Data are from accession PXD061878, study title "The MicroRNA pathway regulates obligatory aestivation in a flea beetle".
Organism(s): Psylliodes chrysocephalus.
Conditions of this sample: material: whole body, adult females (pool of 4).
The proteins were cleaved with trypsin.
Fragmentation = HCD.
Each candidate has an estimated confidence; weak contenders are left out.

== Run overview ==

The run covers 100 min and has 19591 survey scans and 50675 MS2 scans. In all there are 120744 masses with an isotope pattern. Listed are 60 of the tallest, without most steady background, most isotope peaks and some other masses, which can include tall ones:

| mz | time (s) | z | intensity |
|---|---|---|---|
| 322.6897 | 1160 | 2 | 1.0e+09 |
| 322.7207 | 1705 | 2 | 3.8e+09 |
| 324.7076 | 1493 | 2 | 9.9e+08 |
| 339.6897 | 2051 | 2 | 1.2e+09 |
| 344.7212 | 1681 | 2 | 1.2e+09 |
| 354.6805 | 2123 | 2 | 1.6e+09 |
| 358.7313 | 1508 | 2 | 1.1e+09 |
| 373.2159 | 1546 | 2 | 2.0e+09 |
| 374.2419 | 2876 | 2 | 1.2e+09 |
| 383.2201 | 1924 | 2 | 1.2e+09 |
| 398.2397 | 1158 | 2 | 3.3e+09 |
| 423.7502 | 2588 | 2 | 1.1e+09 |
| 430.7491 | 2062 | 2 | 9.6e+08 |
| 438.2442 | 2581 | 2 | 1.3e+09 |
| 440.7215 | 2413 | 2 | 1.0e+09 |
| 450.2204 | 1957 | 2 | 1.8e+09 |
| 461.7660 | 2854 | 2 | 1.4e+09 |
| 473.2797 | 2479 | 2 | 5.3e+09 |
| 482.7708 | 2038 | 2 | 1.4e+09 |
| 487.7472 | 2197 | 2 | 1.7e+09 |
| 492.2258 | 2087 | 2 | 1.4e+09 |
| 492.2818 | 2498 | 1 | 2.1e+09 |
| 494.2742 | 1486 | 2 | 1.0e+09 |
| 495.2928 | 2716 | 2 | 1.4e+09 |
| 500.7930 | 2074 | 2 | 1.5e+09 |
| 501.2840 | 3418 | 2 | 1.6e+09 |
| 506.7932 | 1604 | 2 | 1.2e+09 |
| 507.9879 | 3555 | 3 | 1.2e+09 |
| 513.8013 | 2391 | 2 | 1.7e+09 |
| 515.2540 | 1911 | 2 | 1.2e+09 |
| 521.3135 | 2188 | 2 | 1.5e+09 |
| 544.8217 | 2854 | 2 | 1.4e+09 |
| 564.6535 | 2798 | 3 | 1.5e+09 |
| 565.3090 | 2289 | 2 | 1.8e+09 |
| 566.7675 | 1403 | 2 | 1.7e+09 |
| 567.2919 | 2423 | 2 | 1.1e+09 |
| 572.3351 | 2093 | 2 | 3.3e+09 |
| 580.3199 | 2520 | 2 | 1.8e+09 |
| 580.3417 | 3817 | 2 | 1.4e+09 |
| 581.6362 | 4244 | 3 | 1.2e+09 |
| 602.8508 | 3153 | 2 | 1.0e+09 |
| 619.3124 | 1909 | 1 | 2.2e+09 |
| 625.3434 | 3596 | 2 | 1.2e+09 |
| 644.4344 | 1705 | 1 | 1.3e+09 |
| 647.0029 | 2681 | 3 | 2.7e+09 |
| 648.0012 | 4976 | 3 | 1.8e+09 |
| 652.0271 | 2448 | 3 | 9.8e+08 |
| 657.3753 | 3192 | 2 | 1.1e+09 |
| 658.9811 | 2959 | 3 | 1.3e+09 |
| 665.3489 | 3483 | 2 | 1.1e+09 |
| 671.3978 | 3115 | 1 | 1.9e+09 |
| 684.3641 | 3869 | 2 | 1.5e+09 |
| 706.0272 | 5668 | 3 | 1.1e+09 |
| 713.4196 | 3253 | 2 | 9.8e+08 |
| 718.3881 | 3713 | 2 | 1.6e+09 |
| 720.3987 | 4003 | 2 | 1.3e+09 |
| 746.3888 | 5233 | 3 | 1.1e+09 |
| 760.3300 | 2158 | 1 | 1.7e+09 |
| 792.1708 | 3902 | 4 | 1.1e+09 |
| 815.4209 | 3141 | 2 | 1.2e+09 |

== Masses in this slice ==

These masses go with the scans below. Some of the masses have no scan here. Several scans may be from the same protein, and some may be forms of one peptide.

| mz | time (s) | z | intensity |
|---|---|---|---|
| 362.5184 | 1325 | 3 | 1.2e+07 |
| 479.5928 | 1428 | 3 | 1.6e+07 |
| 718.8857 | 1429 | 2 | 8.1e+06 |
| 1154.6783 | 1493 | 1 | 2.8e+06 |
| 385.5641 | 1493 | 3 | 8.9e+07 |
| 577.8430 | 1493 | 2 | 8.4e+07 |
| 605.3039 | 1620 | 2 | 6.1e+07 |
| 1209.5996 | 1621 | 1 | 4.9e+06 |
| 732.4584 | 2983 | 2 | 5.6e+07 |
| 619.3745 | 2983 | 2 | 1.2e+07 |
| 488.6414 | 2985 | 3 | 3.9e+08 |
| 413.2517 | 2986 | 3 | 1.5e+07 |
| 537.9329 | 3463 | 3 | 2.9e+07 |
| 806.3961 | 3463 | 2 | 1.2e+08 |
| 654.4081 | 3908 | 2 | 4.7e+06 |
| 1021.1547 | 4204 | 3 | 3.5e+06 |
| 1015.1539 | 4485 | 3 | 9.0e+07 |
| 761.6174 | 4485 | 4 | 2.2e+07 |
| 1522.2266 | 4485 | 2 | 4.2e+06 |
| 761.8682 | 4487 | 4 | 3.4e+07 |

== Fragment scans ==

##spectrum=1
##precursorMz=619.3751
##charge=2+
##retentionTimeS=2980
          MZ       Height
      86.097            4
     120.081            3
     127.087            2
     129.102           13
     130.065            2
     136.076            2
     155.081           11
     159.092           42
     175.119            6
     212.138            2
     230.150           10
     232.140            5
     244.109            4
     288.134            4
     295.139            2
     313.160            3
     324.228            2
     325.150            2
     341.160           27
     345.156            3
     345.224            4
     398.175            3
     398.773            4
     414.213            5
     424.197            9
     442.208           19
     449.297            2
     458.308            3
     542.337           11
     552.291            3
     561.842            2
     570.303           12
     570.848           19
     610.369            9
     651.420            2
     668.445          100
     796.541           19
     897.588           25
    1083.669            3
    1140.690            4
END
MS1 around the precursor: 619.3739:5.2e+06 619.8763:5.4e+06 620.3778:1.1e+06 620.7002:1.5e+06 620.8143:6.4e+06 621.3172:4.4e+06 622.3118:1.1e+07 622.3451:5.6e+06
Explained peaks:
| m/z | ion |
|---|---|
| 86.10 | immonium L/I |
| 127.09 | a2 |
| 155.08 | b2 |
| 159.09 | immonium W |
| 175.12 | y1 |
| 212.14 | internal TK-H2O |
| 230.15 | internal TK |
| 232.14 | y2 |
| 244.11 | internal GW |
| 288.13 | internal WT |
| 324.23 | internal PII |
| 341.16 | b3 |
| 345.16 | internal GWT |
| 345.22 | y3 |
| 398.77 | y7++ |
| 414.21 | a4 |
| 424.20 | b4-H2O |
| 442.21 | b4 |
| 449.30 | y8++ |
| 458.31 | y4 |
| 542.34 | y9++ |
| 552.29 | b5-H2O |
| 561.84 | y10-H2O++ |
| 570.30 | b5 |
| 570.85 | y10++ |
| 610.37 | prec-H2O++ |
| 651.42 | y6-NH3 |
| 668.45 | y6 |
| 796.54 | y7 |
| 897.59 | y8 |
| 1083.67 | y9 |
| 1140.69 | y10 |
Best hit: PGWTKPIIIGR (99%)
Protein: Isocitrate dehydrogenase [NADP] (PSYICH_LOCUS5210, A0A9P0CM69)

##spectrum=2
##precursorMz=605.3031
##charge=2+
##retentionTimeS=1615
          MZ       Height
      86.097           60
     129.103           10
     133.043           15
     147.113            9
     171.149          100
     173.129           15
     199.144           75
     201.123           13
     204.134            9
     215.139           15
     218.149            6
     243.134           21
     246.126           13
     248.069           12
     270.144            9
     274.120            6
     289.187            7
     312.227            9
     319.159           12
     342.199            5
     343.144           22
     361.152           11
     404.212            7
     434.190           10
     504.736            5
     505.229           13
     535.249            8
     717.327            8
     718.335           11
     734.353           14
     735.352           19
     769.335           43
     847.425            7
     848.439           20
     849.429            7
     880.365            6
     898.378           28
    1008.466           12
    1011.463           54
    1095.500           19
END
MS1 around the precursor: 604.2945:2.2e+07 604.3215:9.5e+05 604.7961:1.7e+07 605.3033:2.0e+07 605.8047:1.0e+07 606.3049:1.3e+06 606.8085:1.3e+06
Explained peaks:
| m/z | ion |
|---|---|
| 86.10 | immonium L/I |
| 129.10 | y1-H2O |
| 147.11 | y1 |
| 171.15 | a2 |
| 199.14 | b2 |
| 204.13 | y2 |
| 215.14 | internal LE-CO |
| 243.13 | internal LE |
| 312.23 | b3 |
| 319.16 | y3 |
| 342.20 | internal VLE |
| 434.19 | y4 |
| 505.23 | y5 |
| 769.34 | y7 |
| 880.37 | y8-H2O |
| 898.38 | y8 |
| 1011.46 | y9 |
Best hit: VVLEYTADDGK (99%)
Protein: Isocitrate dehydrogenase [NADP] (PSYICH_LOCUS5210, A0A9P0CM69)
Probable co-eluting peptide: ISC(+57.02)LQAMDAAK, 2+, precursor 604.30. Ions: b2 201.12, y2 218.15, y3 289.19, b3 361.15, y4 404.21, y7 734.35

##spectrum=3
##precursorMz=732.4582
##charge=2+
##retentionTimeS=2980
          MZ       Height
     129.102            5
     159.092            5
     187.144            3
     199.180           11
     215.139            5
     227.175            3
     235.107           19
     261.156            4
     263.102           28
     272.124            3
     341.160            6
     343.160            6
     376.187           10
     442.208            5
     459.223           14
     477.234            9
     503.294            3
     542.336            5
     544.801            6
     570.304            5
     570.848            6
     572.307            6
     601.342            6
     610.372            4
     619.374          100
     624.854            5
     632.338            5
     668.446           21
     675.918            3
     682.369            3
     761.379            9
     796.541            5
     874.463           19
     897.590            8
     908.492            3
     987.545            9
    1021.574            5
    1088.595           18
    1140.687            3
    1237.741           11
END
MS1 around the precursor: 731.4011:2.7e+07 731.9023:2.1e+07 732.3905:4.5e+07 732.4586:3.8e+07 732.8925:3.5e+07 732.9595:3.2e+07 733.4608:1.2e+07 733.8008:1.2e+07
Compared with scan 1, this peptide measures about 226.17 Da heavier. The two peak together, so the shorter may have broken off the longer in the ion source. Shared peaks include that scan's y6, y7, y8, y9++, y10 and y10++.
Explained peaks:
| m/z | ion |
|---|---|
| 159.09 | immonium W |
| 199.18 | a2 |
| 227.18 | b2 |
| 341.16 | internal PGW |
| 442.21 | internal PGWT |
| 542.34 | y9++ |
| 570.30 | internal PGWTK |
| 570.85 | y10++ |
| 610.37 | y11-H2O++ |
| 619.37 | y11++ |
| 668.45 | y6 |
| 675.92 | y12++ |
| 796.54 | y7 |
| 897.59 | y8 |
| 1140.69 | y10 |
| 1237.74 | y11 |
Best hit: LIPGWTKPIIIGR (99%)
Protein: Isocitrate dehydrogenase [NADP] (PSYICH_LOCUS5210, A0A9P0CM69)

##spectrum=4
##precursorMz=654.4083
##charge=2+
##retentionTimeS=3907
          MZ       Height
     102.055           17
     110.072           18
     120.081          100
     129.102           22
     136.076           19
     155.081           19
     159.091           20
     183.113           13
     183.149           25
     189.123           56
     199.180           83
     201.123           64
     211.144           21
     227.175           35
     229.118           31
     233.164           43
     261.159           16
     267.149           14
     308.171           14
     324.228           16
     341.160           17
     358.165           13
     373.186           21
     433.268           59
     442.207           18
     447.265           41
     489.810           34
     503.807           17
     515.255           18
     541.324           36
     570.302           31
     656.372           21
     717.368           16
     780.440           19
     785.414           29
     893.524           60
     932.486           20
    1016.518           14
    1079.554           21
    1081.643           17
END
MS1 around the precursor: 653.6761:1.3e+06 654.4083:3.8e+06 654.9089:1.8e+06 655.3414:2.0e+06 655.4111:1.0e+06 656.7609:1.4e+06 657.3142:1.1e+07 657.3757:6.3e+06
Relative to scan 3, this peptide measures about 156.10 Da lighter. Recurring here: scan 3's b2. Moved by the same mass, divided by the ion's charge: scan 3's y11 to 1081.64 (y10 here), y11++ to 541.32 (y10++ here).
Explained peaks:
| m/z | ion |
|---|---|
| 159.09 | immonium W |
| 189.12 | y2 |
| 199.18 | a2 |
| 227.18 | b2 |
| 324.23 | b3 |
| 341.16 | internal PGW |
| 442.21 | internal PGWT |
| 447.27 | b8++ |
| 503.81 | b9++ |
| 541.32 | y10++ |
| 570.30 | internal PGWTK |
| 893.52 | b8 |
| 1081.64 | y10 |
Best hit: LIPGWTKPIIIG (50%)
Protein: Isocitrate dehydrogenase [NADP] (PSYICH_LOCUS5210, A0A9P0CM69), if the peptide is right

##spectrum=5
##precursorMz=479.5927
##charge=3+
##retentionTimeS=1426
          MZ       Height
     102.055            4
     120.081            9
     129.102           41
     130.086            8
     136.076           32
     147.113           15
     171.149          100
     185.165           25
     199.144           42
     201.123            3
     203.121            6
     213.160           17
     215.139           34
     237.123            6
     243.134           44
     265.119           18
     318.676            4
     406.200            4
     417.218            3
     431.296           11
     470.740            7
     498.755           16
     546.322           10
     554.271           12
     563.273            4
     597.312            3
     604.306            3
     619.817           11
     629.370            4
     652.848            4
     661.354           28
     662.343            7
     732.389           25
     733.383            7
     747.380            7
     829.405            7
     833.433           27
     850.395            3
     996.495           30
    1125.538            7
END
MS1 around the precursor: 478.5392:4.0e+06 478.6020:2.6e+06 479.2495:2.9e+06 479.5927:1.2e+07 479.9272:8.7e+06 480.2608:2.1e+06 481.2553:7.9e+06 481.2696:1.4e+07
Against scan 2, the neutral mass is about 227.16 Da heavier. Recurring here: that scan's b2 and y1. Moved by the same mass: scan 2's y2 to 431.30 (y4 here), y3 to 546.32 (y5 here), y4 to 661.35 (y6 here), y5 to 732.39 (y7 here), y7 to 996.50 (y9 here).
Explained peaks:
| m/z | ion |
|---|---|
| 102.06 | immonium E |
| 129.10 | y1-H2O |
| 130.09 | y1-NH3 |
| 136.08 | immonium Y |
| 147.11 | y1 |
| 171.15 | a2 |
| 185.17 | internal VL-CO |
| 199.14 | b2 |
| 213.16 | internal VL |
| 215.14 | internal LE-CO |
| 237.12 | internal YT-CO |
| 243.13 | internal LE |
| 265.12 | internal YT |
| 417.22 | y8++ |
| 431.30 | y4 |
| 498.76 | y9++ |
| 546.32 | y5 |
| 554.27 | y10-H2O++ |
| 563.27 | y10++ |
| 619.82 | y11++ |
| 661.35 | y6 |
| 732.39 | y7 |
| 833.43 | y8 |
| 996.50 | y9 |
| 1125.54 | y10 |
Best hit: VVLEYTADDGKVK (99%)
Protein: Isocitrate dehydrogenase [NADP] (PSYICH_LOCUS5210, A0A9P0CM69)

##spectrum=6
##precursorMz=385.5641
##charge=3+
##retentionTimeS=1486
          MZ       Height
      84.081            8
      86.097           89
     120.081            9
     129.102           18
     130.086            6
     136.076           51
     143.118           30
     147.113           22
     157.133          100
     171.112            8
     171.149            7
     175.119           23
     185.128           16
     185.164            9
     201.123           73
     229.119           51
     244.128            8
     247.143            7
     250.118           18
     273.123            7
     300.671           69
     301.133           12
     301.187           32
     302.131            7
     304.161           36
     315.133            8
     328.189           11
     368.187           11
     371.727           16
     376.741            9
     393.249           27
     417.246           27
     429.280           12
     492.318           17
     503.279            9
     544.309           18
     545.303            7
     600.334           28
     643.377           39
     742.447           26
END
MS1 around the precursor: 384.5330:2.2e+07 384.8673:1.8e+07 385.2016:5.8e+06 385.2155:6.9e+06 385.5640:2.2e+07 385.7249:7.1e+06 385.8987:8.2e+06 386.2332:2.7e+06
Explained peaks:
| m/z | ion |
|---|---|
| 84.08 | immonium K-NH3 |
| 86.10 | immonium L/I |
| 129.10 | y1-H2O |
| 130.09 | y1-NH3 |
| 147.11 | y1 |
| 157.13 | a2 |
| 185.13 | b2 |
| 301.19 | y3 |
| 328.19 | internal DLV |
| 371.73 | y7++ |
| 429.28 | y4 |
| 544.31 | y5 |
| 643.38 | y6 |
| 742.45 | y7 |
Best hit: AIDLVVDKPGK (99%)
Protein: Isocitrate dehydrogenase [NADP] (PSYICH_LOCUS5210, A0A9P0CM69)

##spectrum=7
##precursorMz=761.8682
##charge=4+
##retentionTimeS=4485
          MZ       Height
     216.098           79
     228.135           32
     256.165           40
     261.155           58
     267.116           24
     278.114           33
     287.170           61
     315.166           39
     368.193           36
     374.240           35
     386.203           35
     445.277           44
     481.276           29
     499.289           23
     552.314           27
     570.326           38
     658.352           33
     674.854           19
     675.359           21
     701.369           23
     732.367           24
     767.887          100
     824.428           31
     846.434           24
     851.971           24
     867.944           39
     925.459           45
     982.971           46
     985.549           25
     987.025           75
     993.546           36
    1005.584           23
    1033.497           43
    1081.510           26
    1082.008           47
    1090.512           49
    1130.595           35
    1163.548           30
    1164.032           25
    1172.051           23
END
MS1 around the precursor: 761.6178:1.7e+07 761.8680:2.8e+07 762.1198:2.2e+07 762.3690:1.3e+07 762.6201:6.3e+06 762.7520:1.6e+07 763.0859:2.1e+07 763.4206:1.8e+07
Explained peaks:
| m/z | ion |
|---|---|
| 216.10 | b3 |
| 228.14 | internal QV |
| 256.17 | internal ALA |
| 261.16 | y2 |
| 278.11 | internal YN |
| 287.17 | a4 |
| 315.17 | b4 |
| 368.19 | b5-H2O |
| 374.24 | y3 |
| 386.20 | b5 |
| 445.28 | y4 |
| 481.28 | b6-H2O |
| 499.29 | b6 |
| 552.31 | b7-H2O |
| 570.33 | b7 |
| 674.85 | y12++ |
| 675.36 | y12++ 13C |
| 701.37 | b8 |
| 732.37 | y13++ |
| 767.89 | y14++ |
| 824.43 | y15++ |
| 867.94 | y16++ |
| 925.46 | y17++ |
| 982.97 | y18++ |
| 993.55 | y9 |
| 1033.50 | y19++ |
| 1081.51 | y20-H2O++ |
| 1082.01 | y20-NH3++ |
| 1090.51 | y20++ |
| 1130.60 | y10 |
| 1172.05 | y21++ |
Best hit: SAGVALAMYNTDDSIADFAHSSFQVALNK picked at isotope +1 (99%)
Protein: Isocitrate dehydrogenase [NADP] (PSYICH_LOCUS5210, A0A9P0CM69)

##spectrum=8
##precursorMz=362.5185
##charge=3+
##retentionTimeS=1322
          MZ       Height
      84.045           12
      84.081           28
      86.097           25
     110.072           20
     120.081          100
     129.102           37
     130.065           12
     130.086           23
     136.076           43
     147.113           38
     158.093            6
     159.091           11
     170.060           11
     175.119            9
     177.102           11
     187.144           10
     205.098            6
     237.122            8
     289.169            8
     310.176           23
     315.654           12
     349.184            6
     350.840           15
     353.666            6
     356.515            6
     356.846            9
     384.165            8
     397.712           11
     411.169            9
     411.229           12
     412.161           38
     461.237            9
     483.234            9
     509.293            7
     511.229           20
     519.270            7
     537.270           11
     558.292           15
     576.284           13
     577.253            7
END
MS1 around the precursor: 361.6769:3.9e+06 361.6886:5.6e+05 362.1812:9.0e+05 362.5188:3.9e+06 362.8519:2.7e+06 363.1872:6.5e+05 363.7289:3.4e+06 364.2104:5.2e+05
Explained peaks:
| m/z | ion |
|---|---|
| 84.05 | immonium Q-NH3 |
| 84.08 | immonium K-NH3 |
| 110.07 | immonium H |
| 120.08 | immonium F |
| 129.10 | y1-H2O |
| 130.09 | y1-NH3 |
| 136.08 | immonium Y |
| 147.11 | y1 |
| 310.18 | y2 |
| 356.52 | prec-H2O+++ |
| 356.85 | prec-NH3+++ |
| 397.71 | y6++ |
| 412.16 | b3-NH3 |
| 511.23 | b4-NH3 |
| 558.29 | y4 |
Best hit: QYHVFTYK (99%)
Protein: Isocitrate dehydrogenase [NADP] (PSYICH_LOCUS5210, A0A9P0CM69)

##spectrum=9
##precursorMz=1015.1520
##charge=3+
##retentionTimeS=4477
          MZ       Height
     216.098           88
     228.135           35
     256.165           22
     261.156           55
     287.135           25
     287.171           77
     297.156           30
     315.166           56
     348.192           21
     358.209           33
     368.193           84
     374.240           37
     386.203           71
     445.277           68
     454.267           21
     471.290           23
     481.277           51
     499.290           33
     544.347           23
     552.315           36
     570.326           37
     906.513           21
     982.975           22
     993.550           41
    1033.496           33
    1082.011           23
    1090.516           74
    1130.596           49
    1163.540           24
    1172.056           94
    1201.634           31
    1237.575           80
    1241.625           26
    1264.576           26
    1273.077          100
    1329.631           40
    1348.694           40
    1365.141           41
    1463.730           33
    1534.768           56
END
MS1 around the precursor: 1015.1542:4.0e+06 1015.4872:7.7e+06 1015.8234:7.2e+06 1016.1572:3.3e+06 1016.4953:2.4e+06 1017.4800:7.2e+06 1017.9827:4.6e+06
Explained peaks:
| m/z | ion |
|---|---|
| 216.10 | b3 |
| 228.14 | internal QV |
| 256.17 | internal ALA |
| 261.16 | y2 |
| 287.17 | a4 |
| 297.16 | b4-H2O |
| 315.17 | b4 |
| 358.21 | a5 |
| 368.19 | b5-H2O |
| 374.24 | y3 |
| 386.20 | b5 |
| 445.28 | y4 |
| 471.29 | a6 |
| 481.28 | b6-H2O |
| 499.29 | b6 |
| 544.35 | y5 |
| 552.32 | b7-H2O |
| 570.33 | b7 |
| 906.51 | y8 |
| 982.98 | y18++ |
| 1033.50 | y19++ |
| 1082.01 | y20-NH3++ |
| 1090.52 | y20++ |
| 1130.60 | y10 |
| 1163.54 | y21-NH3++ |
| 1172.06 | y21++ |
| 1201.63 | y11 |
| 1237.58 | y22++ |
| 1264.58 | y23-NH3++ |
| 1273.08 | y23++ |
| 1329.63 | y24++ |
| 1348.69 | y12 |
| 1365.14 | y25++ |
| 1463.73 | y13 |
| 1534.77 | y14 |
Best hit: SAGVALAMYNTDDSIADFAHSSFQVALNK (99%)
Protein: Isocitrate dehydrogenase [NADP] (PSYICH_LOCUS5210, A0A9P0CM69)

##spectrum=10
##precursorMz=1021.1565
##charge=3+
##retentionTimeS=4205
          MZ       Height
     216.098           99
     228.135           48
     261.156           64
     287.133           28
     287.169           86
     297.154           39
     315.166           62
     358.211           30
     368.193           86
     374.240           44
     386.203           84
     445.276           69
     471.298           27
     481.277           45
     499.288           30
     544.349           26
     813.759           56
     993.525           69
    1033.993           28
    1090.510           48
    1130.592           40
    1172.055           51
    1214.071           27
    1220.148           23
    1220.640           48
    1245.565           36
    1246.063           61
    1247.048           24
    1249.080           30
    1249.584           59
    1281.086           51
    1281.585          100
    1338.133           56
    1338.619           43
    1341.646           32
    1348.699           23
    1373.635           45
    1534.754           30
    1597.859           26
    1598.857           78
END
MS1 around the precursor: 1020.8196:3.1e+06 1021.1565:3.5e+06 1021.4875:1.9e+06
Explained peaks:
| m/z | ion |
|---|---|
| 216.10 | b3 |
| 228.14 | internal QV |
| 261.16 | y2 |
| 287.17 | a4 |
| 297.15 | b4-H2O |
| 315.17 | b4 |
| 358.21 | a5 |
| 368.19 | b5-H2O |
| 374.24 | y3 |
| 386.20 | b5 |
| 445.28 | y4 |
| 481.28 | b6-H2O |
| 499.29 | b6 |
| 544.35 | y5 |
| 1090.51 | y20++ |
| 1130.59 | y10 |
| 1172.06 | y21++ |
| 1245.57 | y22++ |
| 1246.06 | y22++ 13C |
| 1249.08 | y23-CH4SO++ |
| 1249.58 | y23-CH4SO++ 13C |
| 1281.09 | y23++ |
| 1281.59 | y23++ 13C |
| 1348.70 | y12 |
| 1534.75 | y14 |
Best hit: SAGVALAM(+15.99)YNTDDSIADFAHSSFQVALNK picked at isotope +2 (99%)
Protein: Isocitrate dehydrogenase [NADP] (PSYICH_LOCUS5210, A0A9P0CM69)

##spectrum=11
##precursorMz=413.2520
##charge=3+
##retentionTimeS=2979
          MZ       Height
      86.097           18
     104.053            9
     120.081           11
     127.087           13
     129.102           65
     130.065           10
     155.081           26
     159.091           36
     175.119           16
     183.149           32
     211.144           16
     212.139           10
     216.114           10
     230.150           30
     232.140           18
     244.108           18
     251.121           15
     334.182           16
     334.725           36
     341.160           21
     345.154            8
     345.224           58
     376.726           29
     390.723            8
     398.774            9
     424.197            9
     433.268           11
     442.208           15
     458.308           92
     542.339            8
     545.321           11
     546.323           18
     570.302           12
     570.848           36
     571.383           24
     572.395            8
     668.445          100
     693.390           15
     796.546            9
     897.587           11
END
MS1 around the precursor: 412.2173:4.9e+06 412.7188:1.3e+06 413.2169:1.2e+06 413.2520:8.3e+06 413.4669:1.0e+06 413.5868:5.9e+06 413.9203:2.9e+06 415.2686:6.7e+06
The same neutral mass as scan 1, at another charge and at about the same time. Shared peaks include that scan's y3, y4, y6, y7, y7++, y8, y9++ and y10++.
Explained peaks:
| m/z | ion |
|---|---|
| 86.10 | immonium L/I |
| 127.09 | a2 |
| 155.08 | b2 |
| 159.09 | immonium W |
| 175.12 | y1 |
| 183.15 | internal PI-CO |
| 211.14 | internal PI |
| 212.14 | internal TK-H2O |
| 216.11 | internal GW-CO |
| 230.15 | internal TK |
| 232.14 | y2 |
| 244.11 | internal GW |
| 334.18 | b6++ |
| 334.73 | y6++ |
| 341.16 | b3 |
| 345.15 | internal GWT |
| 345.22 | y3 |
| 390.72 | b7++ |
| 398.77 | y7++ |
| 424.20 | b4-H2O |
| 442.21 | b4 |
| 458.31 | y4 |
| 542.34 | y9++ |
| 570.30 | b5 |
| 570.85 | y10++ |
| 668.45 | y6 |
| 796.55 | y7 |
| 897.59 | y8 |
Best hit: PGWTKPIIIGR (99%)
Protein: Isocitrate dehydrogenase [NADP] (PSYICH_LOCUS5210, A0A9P0CM69)

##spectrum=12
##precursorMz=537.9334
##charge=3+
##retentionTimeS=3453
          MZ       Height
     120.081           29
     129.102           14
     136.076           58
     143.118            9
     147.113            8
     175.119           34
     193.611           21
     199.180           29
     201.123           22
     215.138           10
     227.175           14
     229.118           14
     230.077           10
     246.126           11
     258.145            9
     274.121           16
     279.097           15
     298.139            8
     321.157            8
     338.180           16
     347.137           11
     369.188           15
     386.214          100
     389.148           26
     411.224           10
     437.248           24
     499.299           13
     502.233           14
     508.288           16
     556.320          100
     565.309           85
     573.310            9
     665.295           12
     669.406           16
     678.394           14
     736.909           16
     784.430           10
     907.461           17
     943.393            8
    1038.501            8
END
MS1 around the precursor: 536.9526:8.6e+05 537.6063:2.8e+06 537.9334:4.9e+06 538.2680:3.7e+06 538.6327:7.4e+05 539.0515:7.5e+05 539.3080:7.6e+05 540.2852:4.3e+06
Explained peaks:
| m/z | ion |
|---|---|
| 136.08 | immonium Y |
| 175.12 | y1 |
| 193.61 | y3++ |
| 201.12 | a2 |
| 229.12 | b2 |
| 246.13 | internal C(+57.02)L-CO |
| 274.12 | internal C(+57.02)L |
| 279.10 | internal YD |
| 369.19 | y3-NH3 |
| 386.21 | y3 |
| 389.15 | b3 |
| 499.30 | y4 |
| 502.23 | b4 |
| 556.32 | y5 |
| 665.30 | b5 |
| 669.41 | y6 |
| 784.43 | y7 |
| 943.39 | b7 |
Best hit: VEC(+57.02)LYYDLGLPNR (99%)
Protein: Isocitrate dehydrogenase [NADP] (PSYICH_LOCUS5210, A0A9P0CM69)
Probable co-eluting peptide: IISMQMGGDLGAVYR, 3+, precursor 537.61. Ions: b2 227.18, y2 338.18, y3 437.25, y4 508.29, y5 565.31, b5 573.31, y6 678.39, y9 907.46, y10 1038.50

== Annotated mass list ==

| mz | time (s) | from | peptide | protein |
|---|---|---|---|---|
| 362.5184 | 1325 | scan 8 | QYHVFTYK | Isocitrate dehydrogenase [NADP] (A0A9P0CM69) |
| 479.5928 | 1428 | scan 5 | VVLEYTADDGKVK | Isocitrate dehydrogenase [NADP] (A0A9P0CM69) |
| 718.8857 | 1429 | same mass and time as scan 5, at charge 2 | VVLEYTADDGKVK | Isocitrate dehydrogenase [NADP] (A0A9P0CM69) |
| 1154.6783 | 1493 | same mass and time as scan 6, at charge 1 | AIDLVVDKPGK | Isocitrate dehydrogenase [NADP] (A0A9P0CM69) |
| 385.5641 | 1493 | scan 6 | AIDLVVDKPGK | Isocitrate dehydrogenase [NADP] (A0A9P0CM69) |
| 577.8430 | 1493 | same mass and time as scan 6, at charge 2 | AIDLVVDKPGK | Isocitrate dehydrogenase [NADP] (A0A9P0CM69) |
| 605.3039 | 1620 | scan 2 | VVLEYTADDGK | Isocitrate dehydrogenase [NADP] (A0A9P0CM69) |
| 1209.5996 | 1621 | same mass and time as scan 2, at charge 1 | VVLEYTADDGK | Isocitrate dehydrogenase [NADP] (A0A9P0CM69) |
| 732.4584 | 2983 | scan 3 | LIPGWTKPIIIGR | Isocitrate dehydrogenase [NADP] (A0A9P0CM69) |
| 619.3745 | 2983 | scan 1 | PGWTKPIIIGR | Isocitrate dehydrogenase [NADP] (A0A9P0CM69) |
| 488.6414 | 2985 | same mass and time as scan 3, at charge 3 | LIPGWTKPIIIGR | Isocitrate dehydrogenase [NADP] (A0A9P0CM69) |
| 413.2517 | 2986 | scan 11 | PGWTKPIIIGR | Isocitrate dehydrogenase [NADP] (A0A9P0CM69) |
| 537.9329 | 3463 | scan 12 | VEC(+57.02)LYYDLGLPNR | Isocitrate dehydrogenase [NADP] (A0A9P0CM69) |
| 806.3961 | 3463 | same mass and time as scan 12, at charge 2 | VEC(+57.02)LYYDLGLPNR | Isocitrate dehydrogenase [NADP] (A0A9P0CM69) |
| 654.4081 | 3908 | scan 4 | LIPGWTKPIIIG (uncertain) | Isocitrate dehydrogenase [NADP] (A0A9P0CM69), if the peptide is right |
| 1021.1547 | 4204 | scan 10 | SAGVALAM(+15.99)YNTDDSIADFAHSSFQVALNK picked at isotope +2 | Isocitrate dehydrogenase [NADP] (A0A9P0CM69) |
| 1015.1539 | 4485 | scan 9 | SAGVALAMYNTDDSIADFAHSSFQVALNK | Isocitrate dehydrogenase [NADP] (A0A9P0CM69) |
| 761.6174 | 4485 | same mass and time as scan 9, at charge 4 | SAGVALAMYNTDDSIADFAHSSFQVALNK | Isocitrate dehydrogenase [NADP] (A0A9P0CM69) |
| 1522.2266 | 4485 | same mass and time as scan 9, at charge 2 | SAGVALAMYNTDDSIADFAHSSFQVALNK | Isocitrate dehydrogenase [NADP] (A0A9P0CM69) |
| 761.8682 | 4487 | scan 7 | SAGVALAMYNTDDSIADFAHSSFQVALNK picked at isotope +1 | Isocitrate dehydrogenase [NADP] (A0A9P0CM69) |

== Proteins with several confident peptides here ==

- Scans 1, 2, 3, 5, 6, 7, 8, 9, 10, 11 and 12: 8 peptides of Isocitrate dehydrogenase [NADP] (PSYICH_LOCUS5210, A0A9P0CM69). These scans cover residues 71-83, 154-166 and 175-235 of its 441 residues. Scan 4 may belong here too.